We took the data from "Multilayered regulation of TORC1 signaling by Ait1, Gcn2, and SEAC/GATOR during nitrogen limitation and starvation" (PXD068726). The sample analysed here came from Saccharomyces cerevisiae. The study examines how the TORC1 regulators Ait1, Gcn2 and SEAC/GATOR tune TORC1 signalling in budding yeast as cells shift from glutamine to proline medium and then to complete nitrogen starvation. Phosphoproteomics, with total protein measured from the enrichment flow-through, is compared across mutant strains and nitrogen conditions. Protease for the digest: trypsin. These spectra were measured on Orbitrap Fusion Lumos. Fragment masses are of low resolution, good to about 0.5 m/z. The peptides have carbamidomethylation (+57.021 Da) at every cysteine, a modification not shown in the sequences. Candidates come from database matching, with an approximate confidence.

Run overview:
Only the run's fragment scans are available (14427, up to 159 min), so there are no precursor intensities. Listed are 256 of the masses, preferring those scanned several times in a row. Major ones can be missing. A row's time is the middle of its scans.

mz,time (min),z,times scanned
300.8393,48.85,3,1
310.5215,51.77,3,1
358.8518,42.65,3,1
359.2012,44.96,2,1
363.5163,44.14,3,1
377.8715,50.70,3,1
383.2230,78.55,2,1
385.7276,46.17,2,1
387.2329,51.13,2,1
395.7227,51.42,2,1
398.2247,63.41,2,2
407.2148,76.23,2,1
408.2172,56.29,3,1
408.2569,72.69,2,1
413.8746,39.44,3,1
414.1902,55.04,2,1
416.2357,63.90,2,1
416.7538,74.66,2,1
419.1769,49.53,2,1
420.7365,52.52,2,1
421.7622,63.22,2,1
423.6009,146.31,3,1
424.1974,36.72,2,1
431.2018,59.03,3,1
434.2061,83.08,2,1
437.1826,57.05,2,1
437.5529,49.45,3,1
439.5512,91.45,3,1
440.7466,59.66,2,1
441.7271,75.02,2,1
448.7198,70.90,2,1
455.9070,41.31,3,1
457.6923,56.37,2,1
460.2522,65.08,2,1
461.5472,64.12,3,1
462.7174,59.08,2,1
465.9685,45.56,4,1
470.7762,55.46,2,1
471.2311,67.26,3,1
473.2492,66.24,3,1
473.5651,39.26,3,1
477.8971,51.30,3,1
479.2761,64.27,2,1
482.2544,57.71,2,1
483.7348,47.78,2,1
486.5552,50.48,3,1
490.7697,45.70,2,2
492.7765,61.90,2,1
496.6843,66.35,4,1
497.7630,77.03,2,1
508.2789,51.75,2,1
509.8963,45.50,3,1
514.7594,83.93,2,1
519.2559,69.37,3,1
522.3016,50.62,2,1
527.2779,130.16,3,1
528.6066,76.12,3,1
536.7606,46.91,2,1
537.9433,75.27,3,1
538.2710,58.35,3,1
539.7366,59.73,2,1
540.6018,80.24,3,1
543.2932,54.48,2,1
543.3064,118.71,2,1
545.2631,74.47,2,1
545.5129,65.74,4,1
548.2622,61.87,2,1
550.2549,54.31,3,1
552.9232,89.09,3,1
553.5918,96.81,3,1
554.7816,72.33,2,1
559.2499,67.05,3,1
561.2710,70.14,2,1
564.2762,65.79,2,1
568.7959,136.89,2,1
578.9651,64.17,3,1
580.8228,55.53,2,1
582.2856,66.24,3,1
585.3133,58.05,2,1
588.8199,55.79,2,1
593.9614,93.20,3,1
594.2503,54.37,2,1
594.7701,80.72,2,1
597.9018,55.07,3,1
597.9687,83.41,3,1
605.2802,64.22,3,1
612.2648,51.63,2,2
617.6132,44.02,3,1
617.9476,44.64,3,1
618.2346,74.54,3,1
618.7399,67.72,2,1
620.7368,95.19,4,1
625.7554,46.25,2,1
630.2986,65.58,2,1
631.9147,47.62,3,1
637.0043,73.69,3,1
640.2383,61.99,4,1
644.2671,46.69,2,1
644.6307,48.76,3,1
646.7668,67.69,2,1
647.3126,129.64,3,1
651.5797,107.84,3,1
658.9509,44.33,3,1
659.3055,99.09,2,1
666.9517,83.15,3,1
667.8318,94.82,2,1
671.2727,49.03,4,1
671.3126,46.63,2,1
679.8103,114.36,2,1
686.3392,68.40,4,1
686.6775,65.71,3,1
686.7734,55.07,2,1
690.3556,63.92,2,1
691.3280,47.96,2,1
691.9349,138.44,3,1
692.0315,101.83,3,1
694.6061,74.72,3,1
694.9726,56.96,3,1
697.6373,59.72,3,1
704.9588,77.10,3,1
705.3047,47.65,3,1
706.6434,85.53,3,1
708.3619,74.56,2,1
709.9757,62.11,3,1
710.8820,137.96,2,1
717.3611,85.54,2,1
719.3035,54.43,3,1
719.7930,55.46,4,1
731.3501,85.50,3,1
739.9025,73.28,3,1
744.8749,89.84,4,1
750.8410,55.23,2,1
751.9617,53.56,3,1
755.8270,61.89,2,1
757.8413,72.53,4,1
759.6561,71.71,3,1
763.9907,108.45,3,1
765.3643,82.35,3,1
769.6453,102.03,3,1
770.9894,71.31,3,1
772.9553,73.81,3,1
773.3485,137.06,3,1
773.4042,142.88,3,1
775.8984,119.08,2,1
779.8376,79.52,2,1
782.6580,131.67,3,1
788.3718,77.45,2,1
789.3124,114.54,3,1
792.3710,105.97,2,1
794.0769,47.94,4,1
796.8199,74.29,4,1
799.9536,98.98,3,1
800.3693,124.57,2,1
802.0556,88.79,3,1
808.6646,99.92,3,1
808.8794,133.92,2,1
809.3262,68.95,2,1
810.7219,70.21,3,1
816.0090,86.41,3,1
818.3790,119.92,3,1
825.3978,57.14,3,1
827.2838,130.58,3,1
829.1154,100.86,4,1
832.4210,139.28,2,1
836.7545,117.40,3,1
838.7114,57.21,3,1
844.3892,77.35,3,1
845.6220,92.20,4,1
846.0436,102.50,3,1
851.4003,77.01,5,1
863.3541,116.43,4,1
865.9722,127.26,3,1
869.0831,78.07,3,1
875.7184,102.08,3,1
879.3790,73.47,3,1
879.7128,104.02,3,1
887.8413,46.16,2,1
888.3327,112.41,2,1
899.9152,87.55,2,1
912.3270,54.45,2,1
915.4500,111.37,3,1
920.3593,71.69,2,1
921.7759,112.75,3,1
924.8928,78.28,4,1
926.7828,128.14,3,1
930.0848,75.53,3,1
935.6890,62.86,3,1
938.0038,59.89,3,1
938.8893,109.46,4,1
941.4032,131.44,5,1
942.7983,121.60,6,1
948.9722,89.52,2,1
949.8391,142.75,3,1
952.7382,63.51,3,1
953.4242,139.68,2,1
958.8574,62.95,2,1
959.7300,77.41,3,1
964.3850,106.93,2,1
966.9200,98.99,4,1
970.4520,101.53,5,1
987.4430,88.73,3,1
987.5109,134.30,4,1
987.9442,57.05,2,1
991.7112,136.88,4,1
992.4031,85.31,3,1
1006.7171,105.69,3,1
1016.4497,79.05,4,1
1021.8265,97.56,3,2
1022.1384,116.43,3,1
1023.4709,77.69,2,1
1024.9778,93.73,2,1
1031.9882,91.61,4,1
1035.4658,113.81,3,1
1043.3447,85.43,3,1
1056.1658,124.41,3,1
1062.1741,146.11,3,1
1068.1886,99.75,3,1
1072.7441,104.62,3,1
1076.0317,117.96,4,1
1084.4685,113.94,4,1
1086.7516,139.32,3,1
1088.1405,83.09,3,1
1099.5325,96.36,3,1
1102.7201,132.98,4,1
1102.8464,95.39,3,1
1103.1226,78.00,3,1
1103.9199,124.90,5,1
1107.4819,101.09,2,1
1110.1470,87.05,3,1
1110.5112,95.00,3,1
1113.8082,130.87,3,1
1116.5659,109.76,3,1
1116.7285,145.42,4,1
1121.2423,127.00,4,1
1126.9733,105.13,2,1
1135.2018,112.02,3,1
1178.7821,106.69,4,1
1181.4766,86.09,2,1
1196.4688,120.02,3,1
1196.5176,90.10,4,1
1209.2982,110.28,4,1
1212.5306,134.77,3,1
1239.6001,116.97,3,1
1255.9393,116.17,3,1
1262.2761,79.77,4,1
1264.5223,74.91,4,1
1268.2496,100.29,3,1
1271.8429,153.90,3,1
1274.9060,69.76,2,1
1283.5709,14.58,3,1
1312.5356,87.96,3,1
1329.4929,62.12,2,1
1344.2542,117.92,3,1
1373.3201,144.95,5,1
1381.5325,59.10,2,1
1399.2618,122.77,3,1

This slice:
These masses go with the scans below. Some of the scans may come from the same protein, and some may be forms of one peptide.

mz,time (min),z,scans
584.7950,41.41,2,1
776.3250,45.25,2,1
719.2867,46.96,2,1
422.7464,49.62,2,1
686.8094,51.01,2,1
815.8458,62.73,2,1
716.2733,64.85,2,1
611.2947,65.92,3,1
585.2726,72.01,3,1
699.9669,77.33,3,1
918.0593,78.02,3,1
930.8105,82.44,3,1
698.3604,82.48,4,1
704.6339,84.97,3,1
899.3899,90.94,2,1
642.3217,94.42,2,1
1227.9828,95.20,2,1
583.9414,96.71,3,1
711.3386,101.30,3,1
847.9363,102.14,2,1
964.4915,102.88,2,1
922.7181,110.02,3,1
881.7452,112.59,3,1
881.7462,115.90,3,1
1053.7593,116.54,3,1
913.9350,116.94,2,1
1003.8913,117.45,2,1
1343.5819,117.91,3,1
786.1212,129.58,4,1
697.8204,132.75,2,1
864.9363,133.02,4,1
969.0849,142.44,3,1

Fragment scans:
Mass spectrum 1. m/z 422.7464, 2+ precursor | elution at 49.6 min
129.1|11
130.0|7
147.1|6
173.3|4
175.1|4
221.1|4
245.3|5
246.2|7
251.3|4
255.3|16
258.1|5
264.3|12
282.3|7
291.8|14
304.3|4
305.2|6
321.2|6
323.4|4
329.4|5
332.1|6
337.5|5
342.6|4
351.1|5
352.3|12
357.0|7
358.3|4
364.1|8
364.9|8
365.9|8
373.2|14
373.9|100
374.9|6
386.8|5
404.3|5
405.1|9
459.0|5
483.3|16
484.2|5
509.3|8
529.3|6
Candidate sequences:
* EILDLNK, probability 25%
* something unlisted, probability 75%
Protein: Acetyl-CoA carboxylase (ACC1, Q00955), if the peptide is right
Fragment matches: 147.1 is y1, 373.9 is y3, 129.1 is y1-H2O, 374.9 is y3 isotope

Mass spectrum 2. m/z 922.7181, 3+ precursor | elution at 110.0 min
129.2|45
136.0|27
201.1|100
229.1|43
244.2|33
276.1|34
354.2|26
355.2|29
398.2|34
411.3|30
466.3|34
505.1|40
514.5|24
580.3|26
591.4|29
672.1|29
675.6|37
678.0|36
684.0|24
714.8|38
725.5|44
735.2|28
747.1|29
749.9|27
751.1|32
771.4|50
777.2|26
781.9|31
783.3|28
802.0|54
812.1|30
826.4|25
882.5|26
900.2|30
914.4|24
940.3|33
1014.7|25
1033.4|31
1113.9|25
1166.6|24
Candidate sequences:
* DLEEDQDGHTSQADILESSMS[Phospho]YSK with an M+1 precursor, probability 50%
* DLEEDQDGHTSQADILESSMSYS[Phospho]K with an M+1 precursor, probability 25%
* DLEEDQDGHTSQADILESS[Phospho]MSYSK with an M+1 precursor, probability 10%
* something unlisted, probability 15%
Protein: Probable serine/threonine-protein kinase HSL1 (HSL1, P34244)
Fragment matches (top candidate): 229.1 is b2, 129.2 is y1-H2O, 466.3 is y4-H3PO4, 900.2 is y8-H3PO4, 1033.4 is y19-H3PO4^2, 201.1 is a2, 771.4 is b14^2 or y7-H3PO4, 136.0 is immonium Y

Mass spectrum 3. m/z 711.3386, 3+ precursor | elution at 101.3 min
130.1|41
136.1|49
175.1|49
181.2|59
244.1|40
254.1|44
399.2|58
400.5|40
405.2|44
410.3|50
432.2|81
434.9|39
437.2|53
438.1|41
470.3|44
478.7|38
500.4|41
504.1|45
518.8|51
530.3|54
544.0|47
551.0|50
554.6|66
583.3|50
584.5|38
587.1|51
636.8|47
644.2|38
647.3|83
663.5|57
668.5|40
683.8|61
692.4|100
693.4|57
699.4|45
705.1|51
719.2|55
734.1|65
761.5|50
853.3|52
Candidate sequences:
* EPIDIT[Phospho]PPSQNNYLSHAR, probability 75%
* EPIDITPPS[Phospho]QNNYLSHAR, probability 10%
* something unlisted, probability 15%
Protein: Zinc finger protein LEE1 (LEE1, Q02799)
Fragment matches (top candidate): 175.1 is y1, 470.3 is y4, 583.3 is y5, 644.2 is y11^2, 692.4 is y12^2, 668.5 is y17^3, 636.8 is b11^2, 136.1 is immonium Y

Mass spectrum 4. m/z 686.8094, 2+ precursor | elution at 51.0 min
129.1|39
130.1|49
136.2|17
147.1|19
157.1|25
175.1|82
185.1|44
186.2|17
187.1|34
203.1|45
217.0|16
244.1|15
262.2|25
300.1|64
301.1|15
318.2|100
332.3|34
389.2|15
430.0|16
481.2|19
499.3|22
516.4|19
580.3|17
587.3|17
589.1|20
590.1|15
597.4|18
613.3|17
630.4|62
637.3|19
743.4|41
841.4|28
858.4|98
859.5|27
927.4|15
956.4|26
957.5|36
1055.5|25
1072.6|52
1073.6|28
Candidate sequences:
* TTDVDLNS[Phospho]DGKK, probability 99%
Protein: Ubiquitin-binding protein CUE5 (CUE5, Q08412)
Fragment matches: 147.1 is y1, 332.3 is y3, 841.4 is y7, 956.4 is y8, 1055.5 is y9, 203.1 is b2, 318.2 is b3, 129.1 is y1-H2O, 130.1 is y1-NH3, 516.4 is y5-H3PO4, 630.4 is y6-H3PO4, 743.4 is y7-H3PO4, 858.4 is y8-H3PO4, 430.0 is y8-H3PO4^2, 957.5 is y9-H3PO4, 1072.6 is y10-H3PO4, 587.3 is y11-H3PO4^2, 185.1 is b2-H2O, 300.1 is b3-H2O, 175.1 is a2, 389.2 is a4, 859.5 is y8-H3PO4 isotope, 1073.6 is y10-H3PO4 isotope

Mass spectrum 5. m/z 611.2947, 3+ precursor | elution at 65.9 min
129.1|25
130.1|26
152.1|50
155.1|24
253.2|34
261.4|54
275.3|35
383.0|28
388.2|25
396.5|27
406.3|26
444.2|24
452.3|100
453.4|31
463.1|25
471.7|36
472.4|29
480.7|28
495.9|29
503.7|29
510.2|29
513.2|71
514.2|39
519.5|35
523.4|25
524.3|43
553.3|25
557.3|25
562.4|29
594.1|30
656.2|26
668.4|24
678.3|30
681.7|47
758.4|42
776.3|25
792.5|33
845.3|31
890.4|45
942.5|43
Candidate sequences:
* LRLS[Phospho]PENPSNTHMQK, probability 99%
Protein: Probable serine/threonine-protein kinase HSL1 (HSL1, P34244)
Fragment matches: 275.3 is y2, 406.3 is y3, 758.4 is y6, 845.3 is y7, 942.5 is y8, 471.7 is y8^2, 776.3 is b6, 890.4 is b7, 129.1 is y1-H2O, 130.1 is y1-NH3, 388.2 is y3-H2O, 452.3 is b4-H3PO4, 678.3 is b6-H3PO4, 792.5 is b7-H3PO4, 453.4 is b4-H3PO4 isotope

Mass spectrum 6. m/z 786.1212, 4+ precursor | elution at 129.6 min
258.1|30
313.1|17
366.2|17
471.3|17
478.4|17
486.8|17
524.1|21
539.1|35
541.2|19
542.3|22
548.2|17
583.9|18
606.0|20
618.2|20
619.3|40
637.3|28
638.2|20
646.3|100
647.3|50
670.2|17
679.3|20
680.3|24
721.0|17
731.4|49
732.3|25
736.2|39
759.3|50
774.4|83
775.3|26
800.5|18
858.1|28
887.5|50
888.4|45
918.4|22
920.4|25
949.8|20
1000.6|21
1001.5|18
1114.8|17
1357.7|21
Candidate sequences:
* YRTGPAIQEES[Phospho]DNEIEDLLIHNFNSR with an M+1 precursor, probability 85%
* something unlisted, probability 15%
Protein: Zinc finger protein LEE1 (LEE1, Q02799)
Fragment matches: 637.3 is y5, 774.4 is y6, 1000.6 is y8, 1357.7 is y11, 679.3 is y11^2, 736.2 is y12^2, 800.5 is y13^2, 478.4 is b4, 646.3 is b6, 759.3 is b7, 619.3 is y5-H2O, 731.4 is a7, 887.5 is y7 or b8, 647.3 is b6 isotope, 775.3 is y6 isotope

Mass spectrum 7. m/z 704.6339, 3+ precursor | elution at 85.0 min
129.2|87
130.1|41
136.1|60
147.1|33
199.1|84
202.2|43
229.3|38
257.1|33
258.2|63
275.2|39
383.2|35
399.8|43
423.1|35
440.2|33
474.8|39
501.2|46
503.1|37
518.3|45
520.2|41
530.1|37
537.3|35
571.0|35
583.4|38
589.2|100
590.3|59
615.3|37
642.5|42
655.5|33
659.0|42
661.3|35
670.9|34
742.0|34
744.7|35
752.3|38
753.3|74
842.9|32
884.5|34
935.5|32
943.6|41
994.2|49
Candidate sequences:
* SNS[Phospho]SVTNNFSNQYAQDQK, probability 55%
* SNSS[Phospho]VTNNFSNQYAQDQK, probability 20%
* S[Phospho]NSSVTNNFSNQYAQDQK, probability 10%
* SNSSVT[Phospho]NNFSNQYAQDQK, probability 5%
Protein: Suppressor protein MPT5 (MPT5, P39016)
Fragment matches (top candidate): 147.1 is y1, 275.2 is y2, 518.3 is y4, 589.2 is y5, 752.3 is y6, 994.2 is y8, 615.3 is y10^2, 202.2 is b2, 257.1 is y2-H2O, 136.1 is immonium Y

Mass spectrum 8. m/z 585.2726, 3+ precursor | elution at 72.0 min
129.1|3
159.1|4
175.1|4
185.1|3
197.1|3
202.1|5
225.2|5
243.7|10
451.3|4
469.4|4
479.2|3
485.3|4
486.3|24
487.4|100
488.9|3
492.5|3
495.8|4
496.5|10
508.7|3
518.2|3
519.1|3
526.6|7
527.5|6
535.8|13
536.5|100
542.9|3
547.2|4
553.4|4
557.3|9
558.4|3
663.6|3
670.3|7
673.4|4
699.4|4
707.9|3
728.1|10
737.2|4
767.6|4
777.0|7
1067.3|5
Candidate sequences:
* SNGANRDS[Phospho]SDLAPTLR, probability 50%
* SNGANRDSS[Phospho]DLAPTLR, probability 45%
Protein: Cell division control protein 24 (CDC24, P11433)
Fragment matches (top candidate): 175.1 is y1, 486.3 is y4, 243.7 is y4^2, 557.3 is y5, 670.3 is y6, 777.0 is y14^2, 202.1 is b2, 485.3 is b9^2, 542.9 is b10^2, 699.4 is y13-H3PO4^2, 728.1 is y14-H3PO4^2, 1067.3 is b10-NH3, 558.4 is y5 isotope

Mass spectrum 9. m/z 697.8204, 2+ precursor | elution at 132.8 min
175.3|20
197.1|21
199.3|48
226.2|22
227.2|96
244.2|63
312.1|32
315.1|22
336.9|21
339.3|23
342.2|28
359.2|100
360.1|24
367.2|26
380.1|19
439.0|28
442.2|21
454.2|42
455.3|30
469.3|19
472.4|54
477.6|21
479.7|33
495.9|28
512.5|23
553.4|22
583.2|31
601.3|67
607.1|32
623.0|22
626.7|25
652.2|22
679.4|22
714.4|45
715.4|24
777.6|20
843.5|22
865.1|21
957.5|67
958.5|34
Candidate sequences:
* [Acetyl]-S[Phospho]DINEIEIPSR, probability 99%
Protein: AN1-type zinc finger protein TMC1 (TMC1, Q08422)
Fragment matches: 359.2 is y3, 472.4 is y4, 601.3 is y5, 714.4 is y6, 843.5 is y7, 957.5 is y8, 479.7 is y8^2, 244.2 is y2-H2O, 342.2 is y3-NH3, 227.2 is b2-H3PO4, 454.2 is b4-H3PO4, 583.2 is b5-H3PO4, 360.1 is y3 isotope, 715.4 is y6 isotope, 958.5 is y8 isotope

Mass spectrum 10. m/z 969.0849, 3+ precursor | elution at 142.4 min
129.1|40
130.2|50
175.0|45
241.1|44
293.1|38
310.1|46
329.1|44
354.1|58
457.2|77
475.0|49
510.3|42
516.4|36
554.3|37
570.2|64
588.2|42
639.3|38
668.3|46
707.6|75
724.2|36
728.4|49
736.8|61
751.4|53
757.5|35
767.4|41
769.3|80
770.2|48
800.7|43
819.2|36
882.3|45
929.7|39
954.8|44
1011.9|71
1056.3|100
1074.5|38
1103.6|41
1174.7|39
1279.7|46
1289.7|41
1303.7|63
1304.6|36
Candidate sequences:
* [Acetyl]-SEESLFESS[Phospho]PQKMEYEITNYSER, probability 75%
* [Acetyl]-SEESLFES[Phospho]SPQKMEYEITNYSER, probability 20%
Protein: Acetyl-CoA carboxylase (ACC1, Q00955)
Fragment matches (top candidate): 175.0 is y1, 554.3 is y4, 668.3 is y5, 769.3 is y6, 882.3 is y7, 1174.7 is y9, 1303.7 is y10, 130.2 is b1, 475.0 is b4, 588.2 is b5, 770.2 is y6 isotope, 1304.6 is y10 isotope

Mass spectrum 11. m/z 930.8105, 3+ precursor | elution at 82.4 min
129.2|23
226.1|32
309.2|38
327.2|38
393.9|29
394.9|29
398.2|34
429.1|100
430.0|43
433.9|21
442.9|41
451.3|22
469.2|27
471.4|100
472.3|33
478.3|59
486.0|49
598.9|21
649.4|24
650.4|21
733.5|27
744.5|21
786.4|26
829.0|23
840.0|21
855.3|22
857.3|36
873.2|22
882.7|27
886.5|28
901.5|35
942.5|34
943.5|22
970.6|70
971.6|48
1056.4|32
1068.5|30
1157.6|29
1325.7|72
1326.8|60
Candidate sequences:
* S[Phospho]PRQPTHAIPTQAPATGITNAEPQVK, probability 85%
* something unlisted, probability 15%
Protein: General transcriptional corepressor CYC8 (CYC8, P14922)
Fragment matches: 471.4 is y4, 886.5 is y8, 1056.4 is y10, 1157.6 is y11, 1325.7 is y13, 442.9 is b7^2, 478.3 is b8^2, 1068.5 is b9, 733.5 is b13^2, 129.2 is y1-H2O, 451.3 is b4-H3PO4, 226.1 is b4-H3PO4^2, 786.4 is b7-H3PO4, 393.9 is b7-H3PO4^2, 433.9 is b7-H2O^2, 429.1 is b8-H3PO4^2, 469.2 is b8-H2O^2, 970.6 is b9-H3PO4, 486.0 is b9-H3PO4^2, 472.3 is y4 isotope, 971.6 is b9-H3PO4 isotope, 1326.8 is y13 isotope

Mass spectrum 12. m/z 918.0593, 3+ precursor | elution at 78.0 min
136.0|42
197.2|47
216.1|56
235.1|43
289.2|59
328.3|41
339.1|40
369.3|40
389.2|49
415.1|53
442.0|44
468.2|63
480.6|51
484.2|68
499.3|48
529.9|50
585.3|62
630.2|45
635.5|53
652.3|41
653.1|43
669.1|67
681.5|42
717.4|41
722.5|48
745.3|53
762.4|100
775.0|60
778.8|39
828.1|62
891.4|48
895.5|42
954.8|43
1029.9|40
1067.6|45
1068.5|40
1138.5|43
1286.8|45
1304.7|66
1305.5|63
Candidate sequences:
* VDLCQETPSTETSPDSNEGGDEEQK, probability 90%
Protein: GTP-binding protein YPT52 (YPT52, P36018)
Fragment matches: 762.4 is y7, 891.4 is y8, 1304.7 is y12, 653.1 is y12^2, 328.3 is b3, 745.3 is b6, 681.5 is b12^2, 1305.5 is y12 isotope

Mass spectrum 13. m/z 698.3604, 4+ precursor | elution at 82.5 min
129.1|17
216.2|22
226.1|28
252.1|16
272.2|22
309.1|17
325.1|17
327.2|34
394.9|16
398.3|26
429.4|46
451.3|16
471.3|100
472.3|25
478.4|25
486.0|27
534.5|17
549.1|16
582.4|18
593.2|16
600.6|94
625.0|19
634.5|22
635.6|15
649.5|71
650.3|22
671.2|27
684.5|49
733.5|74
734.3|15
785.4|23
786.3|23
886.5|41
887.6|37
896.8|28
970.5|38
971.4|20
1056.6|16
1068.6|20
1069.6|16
The same neutral mass as scan 11, in a different charge state and at about the same time. Recurring here: scan 11's b8^2, b9, b13^2, y4, y8 and y10.
Candidate sequences:
* S[Phospho]PRQPTHAIPTQAPATGITNAEPQVK, probability 98%
Protein: General transcriptional corepressor CYC8 (CYC8, P14922)
Fragment matches: 471.3 is y4, 600.6 is y5, 671.2 is y6, 785.4 is y7, 886.5 is y8, 1056.6 is y10, 549.1 is b4, 478.4 is b8^2, 1068.6 is b9, 733.5 is b13^2, 896.8 is b17^2, 129.1 is y1-H2O, 582.4 is y5-H2O, 451.3 is b4-H3PO4, 226.1 is b4-H3PO4^2, 325.1 is b6-H3PO4^2, 429.4 is b8-H3PO4^2, 970.5 is b9-H3PO4, 486.0 is b9-H3PO4^2, 534.5 is b10-H3PO4^2, 684.5 is b13-H3PO4^2, 472.3 is y4 isotope, 971.4 is b9-H3PO4 isotope, 1069.6 is b9 isotope

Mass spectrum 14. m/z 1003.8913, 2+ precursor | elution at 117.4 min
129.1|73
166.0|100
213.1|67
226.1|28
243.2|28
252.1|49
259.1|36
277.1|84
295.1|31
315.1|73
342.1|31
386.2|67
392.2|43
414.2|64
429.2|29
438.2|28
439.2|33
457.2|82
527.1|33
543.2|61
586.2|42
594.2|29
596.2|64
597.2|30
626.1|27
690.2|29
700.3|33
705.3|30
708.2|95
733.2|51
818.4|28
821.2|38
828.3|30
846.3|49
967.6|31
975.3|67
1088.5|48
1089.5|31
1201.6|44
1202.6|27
Candidate sequences:
* KNPDEDEFLINS[Phospho]DDEM[Oxidation], probability 99%
Protein: Ubiquitin-binding protein CUE5 (CUE5, Q08412)
Fragment matches: 166.0 is y1, 295.1 is y2, 243.2 is b2, 828.3 is b7, 975.3 is b8, 1088.5 is b9, 1201.6 is b10, 594.2 is y5-H3PO4, 708.2 is y6-H3PO4, 821.2 is y7-H3PO4, 226.1 is b2-NH3, 438.2 is b4-NH3, 1089.5 is b9 isotope, 1202.6 is b10 isotope

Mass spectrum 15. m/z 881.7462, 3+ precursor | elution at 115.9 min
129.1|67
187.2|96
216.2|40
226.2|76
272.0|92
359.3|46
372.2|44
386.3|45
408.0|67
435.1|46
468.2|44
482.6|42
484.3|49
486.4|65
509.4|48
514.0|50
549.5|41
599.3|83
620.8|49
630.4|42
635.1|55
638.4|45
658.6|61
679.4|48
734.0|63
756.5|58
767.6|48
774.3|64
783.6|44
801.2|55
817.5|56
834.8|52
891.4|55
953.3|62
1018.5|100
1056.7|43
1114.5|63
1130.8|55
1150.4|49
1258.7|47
Candidate sequences:
* RNS[Phospho]QSANEM[Oxidation]LASQIQDFQNIPR, probability 45%
* RNSQS[Phospho]ANEM[Oxidation]LASQIQDFQNIPR, probability 45%
Protein: Zinc finger protein LEE1 (LEE1, Q02799)
Fragment matches (top candidate): 272.0 is y2, 774.3 is y6, 1258.7 is y10, 484.3 is b8^2, 1114.5 is b9, 468.2 is b4-H3PO4, 435.1 is b8-H3PO4^2, 129.1 is a1

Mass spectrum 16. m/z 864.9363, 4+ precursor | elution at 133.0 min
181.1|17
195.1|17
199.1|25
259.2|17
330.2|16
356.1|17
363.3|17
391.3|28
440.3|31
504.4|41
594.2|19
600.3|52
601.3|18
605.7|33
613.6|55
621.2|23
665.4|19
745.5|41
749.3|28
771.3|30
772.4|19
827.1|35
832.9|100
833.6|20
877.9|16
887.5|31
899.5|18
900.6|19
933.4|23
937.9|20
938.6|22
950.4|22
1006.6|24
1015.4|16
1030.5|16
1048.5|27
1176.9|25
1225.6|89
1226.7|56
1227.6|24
Candidate sequences:
* SNGAPTNAS[Phospho]PAPPPVILQPTLQPNDQGNPLNTR, probability 75%
* SNGAPT[Phospho]NASPAPPPVILQPTLQPNDQGNPLNTR, probability 10%
Protein: General transcriptional corepressor CYC8 (CYC8, P14922)
Fragment matches (top candidate): 600.3 is y5, 771.3 is y7, 899.5 is y8, 1225.6 is y11, 613.6 is y11^2, 330.2 is b4, 1048.5 is b11, 832.9 is b17^2, 950.4 is b11-H3PO4, 1030.5 is b11-H2O, 259.2 is b3 or y2-NH3, 601.3 is y5 isotope, 772.4 is y7 isotope, 1226.7 is y11 isotope

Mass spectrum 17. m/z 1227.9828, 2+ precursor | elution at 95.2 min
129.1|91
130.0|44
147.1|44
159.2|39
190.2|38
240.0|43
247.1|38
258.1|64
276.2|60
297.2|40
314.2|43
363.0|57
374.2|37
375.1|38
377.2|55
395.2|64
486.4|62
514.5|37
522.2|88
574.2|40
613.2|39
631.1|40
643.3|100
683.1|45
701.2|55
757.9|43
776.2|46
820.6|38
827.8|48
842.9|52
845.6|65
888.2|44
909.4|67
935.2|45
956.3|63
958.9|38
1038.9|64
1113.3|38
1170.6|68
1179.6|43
Candidate sequences:
* EQHHEDSEEEDSWS[Phospho]QFVEK, probability 55%
* EQHHEDSEEEDS[Phospho]WSQFVEK, probability 25%
* EQHHEDS[Phospho]EEEDSWSQFVEK, probability 10%
Protein: Ubiquitin-binding protein CUE5 (CUE5, Q08412)
Fragment matches (top candidate): 147.1 is y1, 276.2 is y2, 375.1 is y3, 522.2 is y4, 258.1 is b2, 395.2 is b3, 776.2 is b6, 129.1 is y1-H2O, 377.2 is b3-H2O, 643.3 is b5-H2O, 159.2 is immonium W

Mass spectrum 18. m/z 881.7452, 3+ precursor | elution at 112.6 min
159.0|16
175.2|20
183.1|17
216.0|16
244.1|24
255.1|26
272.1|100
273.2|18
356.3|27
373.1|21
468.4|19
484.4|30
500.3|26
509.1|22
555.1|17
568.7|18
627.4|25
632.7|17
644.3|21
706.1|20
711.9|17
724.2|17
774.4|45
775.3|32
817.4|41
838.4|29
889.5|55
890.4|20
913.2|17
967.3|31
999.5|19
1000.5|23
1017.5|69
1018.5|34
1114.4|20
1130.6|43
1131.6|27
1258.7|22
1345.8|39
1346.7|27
Candidate sequences:
* RNS[Phospho]QSANEM[Oxidation]LASQIQDFQNIPR, probability 75%
* RNSQS[Phospho]ANEM[Oxidation]LASQIQDFQNIPR, probability 25%
Protein: Zinc finger protein LEE1 (LEE1, Q02799)
Fragment matches (top candidate): 175.2 is y1, 272.1 is y2, 627.4 is y5, 774.4 is y6, 889.5 is y7, 1017.5 is y8, 1130.6 is y9, 1258.7 is y10, 1345.8 is y11, 724.2 is b6, 838.4 is b7, 967.3 is b8, 484.4 is b8^2, 1114.4 is b9, 255.1 is y2-NH3, 999.5 is y8-H2O, 644.3 is b12-H3PO4^2, 509.1 is b9-H3PO4^2 or y8^2, 1000.5 is y8-NH3 or b17-NH3^2, 890.4 is y7 isotope, 1018.5 is y8 isotope, 1131.6 is y9 isotope, 1346.7 is y11 isotope

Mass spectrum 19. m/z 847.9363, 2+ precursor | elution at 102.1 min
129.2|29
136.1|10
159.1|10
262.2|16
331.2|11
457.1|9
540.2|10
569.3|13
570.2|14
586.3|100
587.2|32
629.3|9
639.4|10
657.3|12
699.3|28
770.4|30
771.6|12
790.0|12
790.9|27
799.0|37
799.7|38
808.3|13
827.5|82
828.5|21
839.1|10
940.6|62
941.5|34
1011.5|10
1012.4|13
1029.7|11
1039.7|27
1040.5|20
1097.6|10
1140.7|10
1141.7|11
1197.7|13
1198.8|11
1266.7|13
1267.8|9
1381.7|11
Candidate sequences:
* KSDS[Phospho]GTVLGAIPLNSR, probability 90%
Protein: AN1-type zinc finger protein TMC1 (TMC1, Q08422)
Fragment matches: 262.2 is y2, 586.3 is y5, 699.3 is y6, 827.5 is y8, 940.6 is y9, 1039.7 is y10, 1140.7 is y11, 1197.7 is y12, 331.2 is b3, 569.3 is y5-NH3, 1266.7 is y13-H3PO4, 1381.7 is y14-H3PO4, 457.1 is b5-H3PO4, 639.4 is b6-NH3, 657.3 is b7-H3PO4, 1011.5 is b11-H3PO4, 770.4 is y7 or b8-H3PO4, 799.0 is prec-H3PO4^2, 839.1 is prec-H2O^2, 587.2 is y5 isotope, 828.5 is y8 isotope, 941.5 is y9 isotope, 1198.8 is y12 isotope, 1267.8 is y13-H3PO4 isotope

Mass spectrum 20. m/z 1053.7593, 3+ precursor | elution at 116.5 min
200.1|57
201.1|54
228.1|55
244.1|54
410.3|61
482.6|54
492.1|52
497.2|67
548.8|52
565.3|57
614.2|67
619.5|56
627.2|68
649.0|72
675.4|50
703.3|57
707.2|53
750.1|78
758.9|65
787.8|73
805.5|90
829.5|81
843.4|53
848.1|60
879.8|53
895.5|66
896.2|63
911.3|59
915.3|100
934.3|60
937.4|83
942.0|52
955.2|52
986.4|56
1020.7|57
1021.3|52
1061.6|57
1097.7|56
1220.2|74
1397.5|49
Candidate sequences: no reliable match

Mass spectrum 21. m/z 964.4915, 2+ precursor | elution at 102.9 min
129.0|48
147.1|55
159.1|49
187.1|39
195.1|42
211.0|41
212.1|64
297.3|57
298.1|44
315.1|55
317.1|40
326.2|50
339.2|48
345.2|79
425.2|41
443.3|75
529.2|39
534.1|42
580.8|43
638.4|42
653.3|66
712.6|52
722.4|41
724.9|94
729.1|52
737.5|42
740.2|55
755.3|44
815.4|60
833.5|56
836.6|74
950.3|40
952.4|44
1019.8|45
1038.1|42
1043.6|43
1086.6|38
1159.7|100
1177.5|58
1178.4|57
Candidate sequences:
* KWQPLPPEPLDTT[Phospho]PTK, probability 85%
* KWQPLPPEPLDT[Phospho]TPTK, probability 15%
Protein: Ubiquitin-binding protein CUE5 (CUE5, Q08412)
Fragment matches (top candidate): 147.1 is y1, 345.2 is y3, 952.4 is y8, 638.4 is y11^2, 315.1 is b2, 443.3 is b3, 653.3 is b5, 129.0 is y1-H2O, 529.2 is y5-H3PO4, 1177.5 is y11-H3PO4, 425.2 is b3-H2O, 722.4 is a6, 159.1 is immonium W

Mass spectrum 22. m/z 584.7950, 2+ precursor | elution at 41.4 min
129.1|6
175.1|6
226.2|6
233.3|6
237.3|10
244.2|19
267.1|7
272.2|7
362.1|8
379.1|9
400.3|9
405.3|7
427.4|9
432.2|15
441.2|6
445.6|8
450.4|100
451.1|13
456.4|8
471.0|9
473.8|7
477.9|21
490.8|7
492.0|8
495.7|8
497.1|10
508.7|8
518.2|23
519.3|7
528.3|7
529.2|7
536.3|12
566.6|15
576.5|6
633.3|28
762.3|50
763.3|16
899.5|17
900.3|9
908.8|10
Candidate sequences:
* LGVHEDTQNR, probability 98%
Protein: ATP-dependent molecular chaperone HSC82 (HSC82, P15108) (or a close relative)
Fragment matches: 175.1 is y1, 518.2 is y4, 633.3 is y5, 762.3 is y6, 899.5 is y7, 450.4 is y7^2, 528.3 is y9^2, 536.3 is b5, 272.2 is y2-NH3, 490.8 is y8-H2O^2, 519.3 is y4 isotope, 763.3 is y6 isotope, 900.3 is y7 isotope

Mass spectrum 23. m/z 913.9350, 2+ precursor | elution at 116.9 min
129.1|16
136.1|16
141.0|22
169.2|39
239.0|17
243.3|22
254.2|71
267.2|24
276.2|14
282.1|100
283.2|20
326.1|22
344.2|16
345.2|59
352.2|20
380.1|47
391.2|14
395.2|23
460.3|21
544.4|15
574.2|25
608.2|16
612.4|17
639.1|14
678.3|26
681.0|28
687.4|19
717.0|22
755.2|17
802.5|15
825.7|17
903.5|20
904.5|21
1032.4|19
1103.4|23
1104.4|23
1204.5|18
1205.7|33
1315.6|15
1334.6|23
Candidate sequences:
* S[Phospho]VILETAETDLNDPTK with an M+1 precursor, probability 90%
Protein: Rho-GTPase-activating protein LRG1 (LRG1, P35688)
Fragment matches: 345.2 is y3, 460.3 is y4, 574.2 is y5, 687.4 is y6, 802.5 is y7, 903.5 is y8, 1032.4 is y9, 1103.4 is y10, 1204.5 is y11, 267.2 is b2, 380.1 is b3, 129.1 is y1-H2O, 1315.6 is y12-H2O, 169.2 is b2-H3PO4, 282.1 is b3-H3PO4, 395.2 is b4-H3PO4, 239.0 is a2, 352.2 is a3, 904.5 is prec-H2O^2

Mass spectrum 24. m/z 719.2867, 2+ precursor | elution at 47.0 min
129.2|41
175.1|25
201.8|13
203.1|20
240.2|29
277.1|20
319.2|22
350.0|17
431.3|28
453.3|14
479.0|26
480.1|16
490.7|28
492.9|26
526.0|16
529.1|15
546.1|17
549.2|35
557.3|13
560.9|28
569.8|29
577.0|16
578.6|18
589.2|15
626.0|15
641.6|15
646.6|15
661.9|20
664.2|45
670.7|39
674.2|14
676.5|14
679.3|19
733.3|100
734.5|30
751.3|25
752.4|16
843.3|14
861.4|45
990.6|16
Candidate sequences:
* SDFEKS[Phospho]DTEGSR, probability 98%
Protein: tRNA(Thr) (cytosine(32)-N(3))-methyltransferase (ABP140, Q08641)
Fragment matches: 319.2 is y3, 549.2 is y5, 664.2 is y6, 203.1 is b2, 350.0 is b3, 479.0 is b4, 733.3 is y7-H3PO4, 861.4 is y8-H3PO4, 589.2 is b5-H2O, 175.1 is y1 or a2, 431.3 is y8-H3PO4^2 or y4-NH3, 990.6 is y9-H3PO4 or b8, 670.7 is prec-H3PO4^2, 734.5 is y7-H3PO4 isotope

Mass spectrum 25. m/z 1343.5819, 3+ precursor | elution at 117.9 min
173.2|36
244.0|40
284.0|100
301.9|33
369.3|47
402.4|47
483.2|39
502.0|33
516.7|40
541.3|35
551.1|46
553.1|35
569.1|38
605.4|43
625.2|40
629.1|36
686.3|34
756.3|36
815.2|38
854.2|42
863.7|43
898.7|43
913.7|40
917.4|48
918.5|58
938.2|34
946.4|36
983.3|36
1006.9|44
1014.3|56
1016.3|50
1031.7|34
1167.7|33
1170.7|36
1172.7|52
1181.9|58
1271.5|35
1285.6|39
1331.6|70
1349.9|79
Candidate sequences:
* LDDASNSLPGDNSSNGHWNEEEYILAS[Phospho]NSNPSMGTPK with an M+1 precursor, probability 30%
* LDDASNSLPGDNSSNGHWNEEEYILASNSNPS[Phospho]MGTPK with an M+1 precursor, probability 25%
* LDDASNSLPGDNSSNGHWNEEEYILASNS[Phospho]NPSMGTPK with an M+1 precursor, probability 20%
* LDDASNSLPGDNSSNGHWNEEEYILASNSNPSMGT[Phospho]PK with an M+1 precursor, probability 10%
* something unlisted, probability 15%
Protein: Autophagy-related protein 21 (ATG21, Q02887)
Fragment matches (top candidate): 244.0 is y2, 402.4 is y4, 918.5 is y9, 1271.5 is y22^2, 913.7 is b9, 1285.6 is y13-H3PO4

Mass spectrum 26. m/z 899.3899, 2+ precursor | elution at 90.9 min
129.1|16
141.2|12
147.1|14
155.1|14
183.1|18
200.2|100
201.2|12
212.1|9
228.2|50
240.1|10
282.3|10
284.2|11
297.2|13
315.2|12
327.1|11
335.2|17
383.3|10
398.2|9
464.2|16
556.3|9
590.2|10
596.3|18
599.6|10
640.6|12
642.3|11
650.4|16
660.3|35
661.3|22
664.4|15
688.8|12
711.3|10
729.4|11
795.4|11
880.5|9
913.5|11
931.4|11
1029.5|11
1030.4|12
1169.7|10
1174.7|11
Candidate sequences:
* NIST[Phospho]SSVTTS[Phospho]PVESTK, probability 30%
* NISTSS[Phospho]VTTS[Phospho]PVESTK, probability 20%
* NISTS[Phospho]SVTTS[Phospho]PVESTK, probability 20%
* NIS[Phospho]TSSVTTS[Phospho]PVESTK, probability 15%
* something unlisted, probability 15%
Protein: Protein MON2 (MON2, P48563)
Fragment matches (top candidate): 147.1 is y1, 335.2 is y3, 464.2 is y4, 660.3 is y6, 1029.5 is y9, 228.2 is b2, 315.2 is b3, 129.1 is y1-H2O, 729.4 is y7-H3PO4, 931.4 is y9-H3PO4, 1030.4 is y10-H3PO4, 297.2 is b3-H2O, 398.2 is b4-H3PO4, 200.2 is a2, 642.3 is y6-H2O or a6

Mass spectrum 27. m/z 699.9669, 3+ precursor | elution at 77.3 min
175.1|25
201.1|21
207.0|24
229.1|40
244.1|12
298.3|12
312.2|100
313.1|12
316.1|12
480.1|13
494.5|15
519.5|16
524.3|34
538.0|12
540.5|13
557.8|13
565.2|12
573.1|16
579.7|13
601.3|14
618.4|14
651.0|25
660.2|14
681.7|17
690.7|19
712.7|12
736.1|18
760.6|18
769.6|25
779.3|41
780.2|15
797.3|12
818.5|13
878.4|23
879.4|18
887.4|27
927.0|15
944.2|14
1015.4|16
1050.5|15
Candidate sequences:
* IDSFGTSNYHVGES[Phospho]PDHR, probability 98%
Protein: Low molecular weight phosphotyrosine protein phosphatase (LTP1, P40347)
Fragment matches: 175.1 is y1, 312.2 is y2, 524.3 is y4, 818.5 is y14^2, 229.1 is b2, 316.1 is b3, 779.3 is y7-H3PO4, 878.4 is y8-H3PO4, 1015.4 is y9-H3PO4, 769.6 is y14-H3PO4^2, 201.1 is a2, 780.2 is y7-H3PO4 isotope

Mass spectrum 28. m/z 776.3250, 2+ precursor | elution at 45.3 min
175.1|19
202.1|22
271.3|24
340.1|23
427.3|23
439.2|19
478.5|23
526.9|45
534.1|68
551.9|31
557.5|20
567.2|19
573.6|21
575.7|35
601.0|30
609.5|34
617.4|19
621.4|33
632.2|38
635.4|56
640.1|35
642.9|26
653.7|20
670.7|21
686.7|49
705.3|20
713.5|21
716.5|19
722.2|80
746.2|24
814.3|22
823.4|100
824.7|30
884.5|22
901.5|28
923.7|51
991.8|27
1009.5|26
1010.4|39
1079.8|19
Candidate sequences:
* SSS[Phospho]NSSVTSTGQSSR, probability 30%
* S[Phospho]SSNSSVTSTGQSSR, probability 25%
* SSSNS[Phospho]SVTSTGQSSR, probability 20%
* SS[Phospho]SNSSVTSTGQSSR, probability 10%
* something unlisted, probability 15%
Protein: AN1-type zinc finger protein TMC1 (TMC1, Q08422)
Fragment matches (top candidate): 534.1 is y5, 635.4 is y6, 722.2 is y7, 823.4 is y8, 1009.5 is y10, 617.4 is y6-H2O, 705.3 is y7-NH3, 439.2 is b4-NH3, 175.1 is y1 or b2

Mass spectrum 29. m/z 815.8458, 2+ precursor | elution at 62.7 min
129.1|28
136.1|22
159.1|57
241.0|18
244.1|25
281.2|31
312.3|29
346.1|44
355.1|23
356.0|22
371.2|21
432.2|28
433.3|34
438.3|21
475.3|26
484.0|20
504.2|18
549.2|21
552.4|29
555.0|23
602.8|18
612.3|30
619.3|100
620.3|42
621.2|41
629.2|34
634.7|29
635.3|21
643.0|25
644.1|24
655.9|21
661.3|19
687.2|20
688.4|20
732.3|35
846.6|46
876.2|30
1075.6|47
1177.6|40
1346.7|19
Candidate sequences:
* S[Phospho]VSTTNDNIGESGNR, probability 40%
* SVS[Phospho]TTNDNIGESGNR, probability 30%
* SVST[Phospho]TNDNIGESGNR, probability 10%
* SVSTT[Phospho]NDNIGESGNR, probability 10%
Protein: Bromodomain-containing factor 2 (BDF2, Q07442)
Fragment matches (top candidate): 346.1 is y3, 433.3 is y4, 619.3 is y6, 732.3 is y7, 846.6 is y8, 1075.6 is y10, 1346.7 is y13-H2O, 687.2 is b7-H3PO4, 620.3 is y6 isotope

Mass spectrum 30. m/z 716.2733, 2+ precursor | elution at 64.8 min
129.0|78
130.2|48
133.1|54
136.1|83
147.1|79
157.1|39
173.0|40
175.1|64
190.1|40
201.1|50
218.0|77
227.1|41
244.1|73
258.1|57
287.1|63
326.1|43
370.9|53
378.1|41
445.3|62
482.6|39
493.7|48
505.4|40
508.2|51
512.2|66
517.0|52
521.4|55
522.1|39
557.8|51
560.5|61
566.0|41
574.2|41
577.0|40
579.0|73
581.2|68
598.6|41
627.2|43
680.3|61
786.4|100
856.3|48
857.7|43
Candidate sequences:
* GCCTS[Phospho]PEDGLQK, probability 85%
* GCCT[Phospho]SPEDGLQK, probability 10%
Protein: Acetyl-CoA carboxylase (ACC1, Q00955)
Fragment matches (top candidate): 147.1 is y1, 445.3 is y4, 786.4 is y7, 218.0 is b2, 378.1 is b3, 190.1 is a2

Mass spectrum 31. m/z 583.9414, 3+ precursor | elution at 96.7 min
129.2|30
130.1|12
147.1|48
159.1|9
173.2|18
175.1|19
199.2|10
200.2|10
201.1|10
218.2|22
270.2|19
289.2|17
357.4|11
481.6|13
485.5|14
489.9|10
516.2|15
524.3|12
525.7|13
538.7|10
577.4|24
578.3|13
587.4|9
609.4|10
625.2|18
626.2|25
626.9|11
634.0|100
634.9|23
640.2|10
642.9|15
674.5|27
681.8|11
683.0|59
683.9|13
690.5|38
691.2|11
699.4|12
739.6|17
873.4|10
Candidate sequences:
* SSILS[Phospho]RANS[Phospho]SANLAAK, probability 20%
* SS[Phospho]ILSRANS[Phospho]SANLAAK, probability 20%
* S[Phospho]SILSRANS[Phospho]SANLAAK, probability 15%
* SS[Phospho]ILS[Phospho]RANSSANLAAK, probability 15%
* something unlisted, probability 30%
Protein: ATP-dependent bile acid permease (YBT1, P32386), if the peptide is right
Fragment matches (top candidate): 147.1 is y1, 218.2 is y2, 289.2 is y3, 516.2 is y5, 587.4 is y6, 674.5 is y7, 175.1 is b2, 538.7 is b9^2, 129.2 is y1-H2O, 200.2 is y2-H2O, 739.6 is y14-H3PO4^2, 270.2 is b3-H2O, 489.9 is b9-H3PO4^2

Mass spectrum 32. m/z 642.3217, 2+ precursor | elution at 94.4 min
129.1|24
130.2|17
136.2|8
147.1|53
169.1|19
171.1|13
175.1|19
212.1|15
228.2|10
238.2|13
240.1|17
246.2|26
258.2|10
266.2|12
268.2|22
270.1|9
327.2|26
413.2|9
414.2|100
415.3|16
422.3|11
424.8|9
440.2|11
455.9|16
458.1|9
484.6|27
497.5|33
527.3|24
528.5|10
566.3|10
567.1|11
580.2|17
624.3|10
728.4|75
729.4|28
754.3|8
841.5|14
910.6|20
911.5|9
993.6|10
Candidate sequences:
* SSTS[Phospho]LSNLPAVK, probability 98%
Protein: ATP-dependent bile acid permease (YBT1, P32386)
Fragment matches: 246.2 is y2, 414.2 is y4, 527.3 is y5, 728.4 is y7, 841.5 is y8, 175.1 is b2, 129.1 is y1-H2O, 228.2 is y2-H2O, 910.6 is y9-H3PO4, 455.9 is y9-H3PO4^2, 258.2 is b3-H2O, 458.1 is b5-H3PO4, 147.1 is y1 or a2, 415.3 is y4 isotope, 528.5 is y5 isotope, 729.4 is y7 isotope, 911.5 is y9-H3PO4 isotope

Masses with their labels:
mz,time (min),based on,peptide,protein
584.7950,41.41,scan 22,LGVHEDTQNR,HSC82 (or a close relative)
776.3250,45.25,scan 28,SSS[Phospho]NSSVTSTGQSSR (site uncertain),TMC1
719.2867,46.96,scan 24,SDFEKS[Phospho]DTEGSR,ABP140
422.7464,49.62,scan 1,EILDLNK (only a guess),"ACC1, if the peptide is right"
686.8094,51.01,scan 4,TTDVDLNS[Phospho]DGKK,CUE5
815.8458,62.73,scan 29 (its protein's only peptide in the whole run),S[Phospho]VSTTNDNIGESGNR (site uncertain),BDF2 (rests on one peptide)
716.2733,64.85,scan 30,GCCTS[Phospho]PEDGLQK (site uncertain),ACC1
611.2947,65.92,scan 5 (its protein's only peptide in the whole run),LRLS[Phospho]PENPSNTHMQK,HSL1 (rests on one peptide)
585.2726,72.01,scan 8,SNGANRDS[Phospho]SDLAPTLR (site uncertain),CDC24
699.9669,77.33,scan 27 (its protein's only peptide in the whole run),IDSFGTSNYHVGES[Phospho]PDHR,LTP1 (rests on one peptide)
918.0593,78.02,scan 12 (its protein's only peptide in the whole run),VDLCQETPSTETSPDSNEGGDEEQK,YPT52 (rests on one peptide)
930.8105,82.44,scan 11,S[Phospho]PRQPTHAIPTQAPATGITNAEPQVK,CYC8
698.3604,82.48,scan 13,S[Phospho]PRQPTHAIPTQAPATGITNAEPQVK,CYC8
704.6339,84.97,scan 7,SNS[Phospho]SVTNNFSNQYAQDQK (site uncertain),MPT5
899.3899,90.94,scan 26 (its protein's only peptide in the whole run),NIST[Phospho]SSVTTS[Phospho]PVESTK (site uncertain),MON2 (rests on one peptide)
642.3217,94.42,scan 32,SSTS[Phospho]LSNLPAVK,YBT1
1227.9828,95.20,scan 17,EQHHEDSEEEDSWS[Phospho]QFVEK (site uncertain),CUE5
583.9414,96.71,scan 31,SSILS[Phospho]RANS[Phospho]SANLAAK (only a guess),"YBT1, if the peptide is right"
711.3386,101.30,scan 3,EPIDIT[Phospho]PPSQNNYLSHAR (site uncertain),LEE1
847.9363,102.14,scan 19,KSDS[Phospho]GTVLGAIPLNSR,TMC1
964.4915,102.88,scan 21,KWQPLPPEPLDTT[Phospho]PTK (site uncertain),CUE5
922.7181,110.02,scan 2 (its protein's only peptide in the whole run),DLEEDQDGHTSQADILESSMS[Phospho]YSK with an M+1 precursor (site uncertain),HSL1 (rests on one peptide)
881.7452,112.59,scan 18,RNS[Phospho]QSANEM[Oxidation]LASQIQDFQNIPR (site uncertain),LEE1
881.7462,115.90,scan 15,RNS[Phospho]QSANEM[Oxidation]LASQIQDFQNIPR (site uncertain),LEE1
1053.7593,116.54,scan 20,unassigned,-
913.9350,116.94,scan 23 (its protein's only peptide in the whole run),S[Phospho]VILETAETDLNDPTK with an M+1 precursor,LRG1 (rests on one peptide)
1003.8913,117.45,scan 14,KNPDEDEFLINS[Phospho]DDEM[Oxidation],CUE5
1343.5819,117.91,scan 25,LDDASNSLPGDNSSNGHWNEEEYILAS[Phospho]NSNPSMGTPK with an M+1 precursor (site uncertain),ATG21
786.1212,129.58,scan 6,YRTGPAIQEES[Phospho]DNEIEDLLIHNFNSR with an M+1 precursor,LEE1
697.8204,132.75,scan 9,[Acetyl]-S[Phospho]DINEIEIPSR,TMC1
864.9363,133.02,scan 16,SNGAPTNAS[Phospho]PAPPPVILQPTLQPNDQGNPLNTR (site uncertain),CYC8
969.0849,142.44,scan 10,[Acetyl]-SEESLFESS[Phospho]PQKMEYEITNYSER (site uncertain),ACC1

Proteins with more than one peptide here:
- Scans 2 and 5: 2 peptides of Probable serine/threonine-protein kinase HSL1 (HSL1, P34244). These scans cover residues 1217-1231 and 1257-1280 of its 1518 residues.
- Scans 3, 6, 15 and 18: 3 peptides of Zinc finger protein LEE1 (LEE1, Q02799). These scans cover residues 19-40, 154-171 and 272-297 of its 301 residues.
- Scans 4, 14, 17 and 21: 4 peptides of Ubiquitin-binding protein CUE5 (CUE5, Q08412). These scans cover residues 29-40, 214-232, 372-387 and 396-411 of its 411 residues.
- Scans 9, 19 and 28: 3 peptides of AN1-type zinc finger protein TMC1 (TMC1, Q08422). These scans cover residues 2-12 and 40-70 of its 150 residues.
- Scans 10 and 30: 2 peptides of Acetyl-CoA carboxylase (ACC1, Q00955). These scans cover residues 2-24 and 230-241 of its 2233 residues. Scan 1 may belong here too.
- Scans 11, 13 and 16: 2 peptides of General transcriptional corepressor CYC8 (CYC8, P14922). These scans cover residues 421-453 and 710-735 of its 966 residues.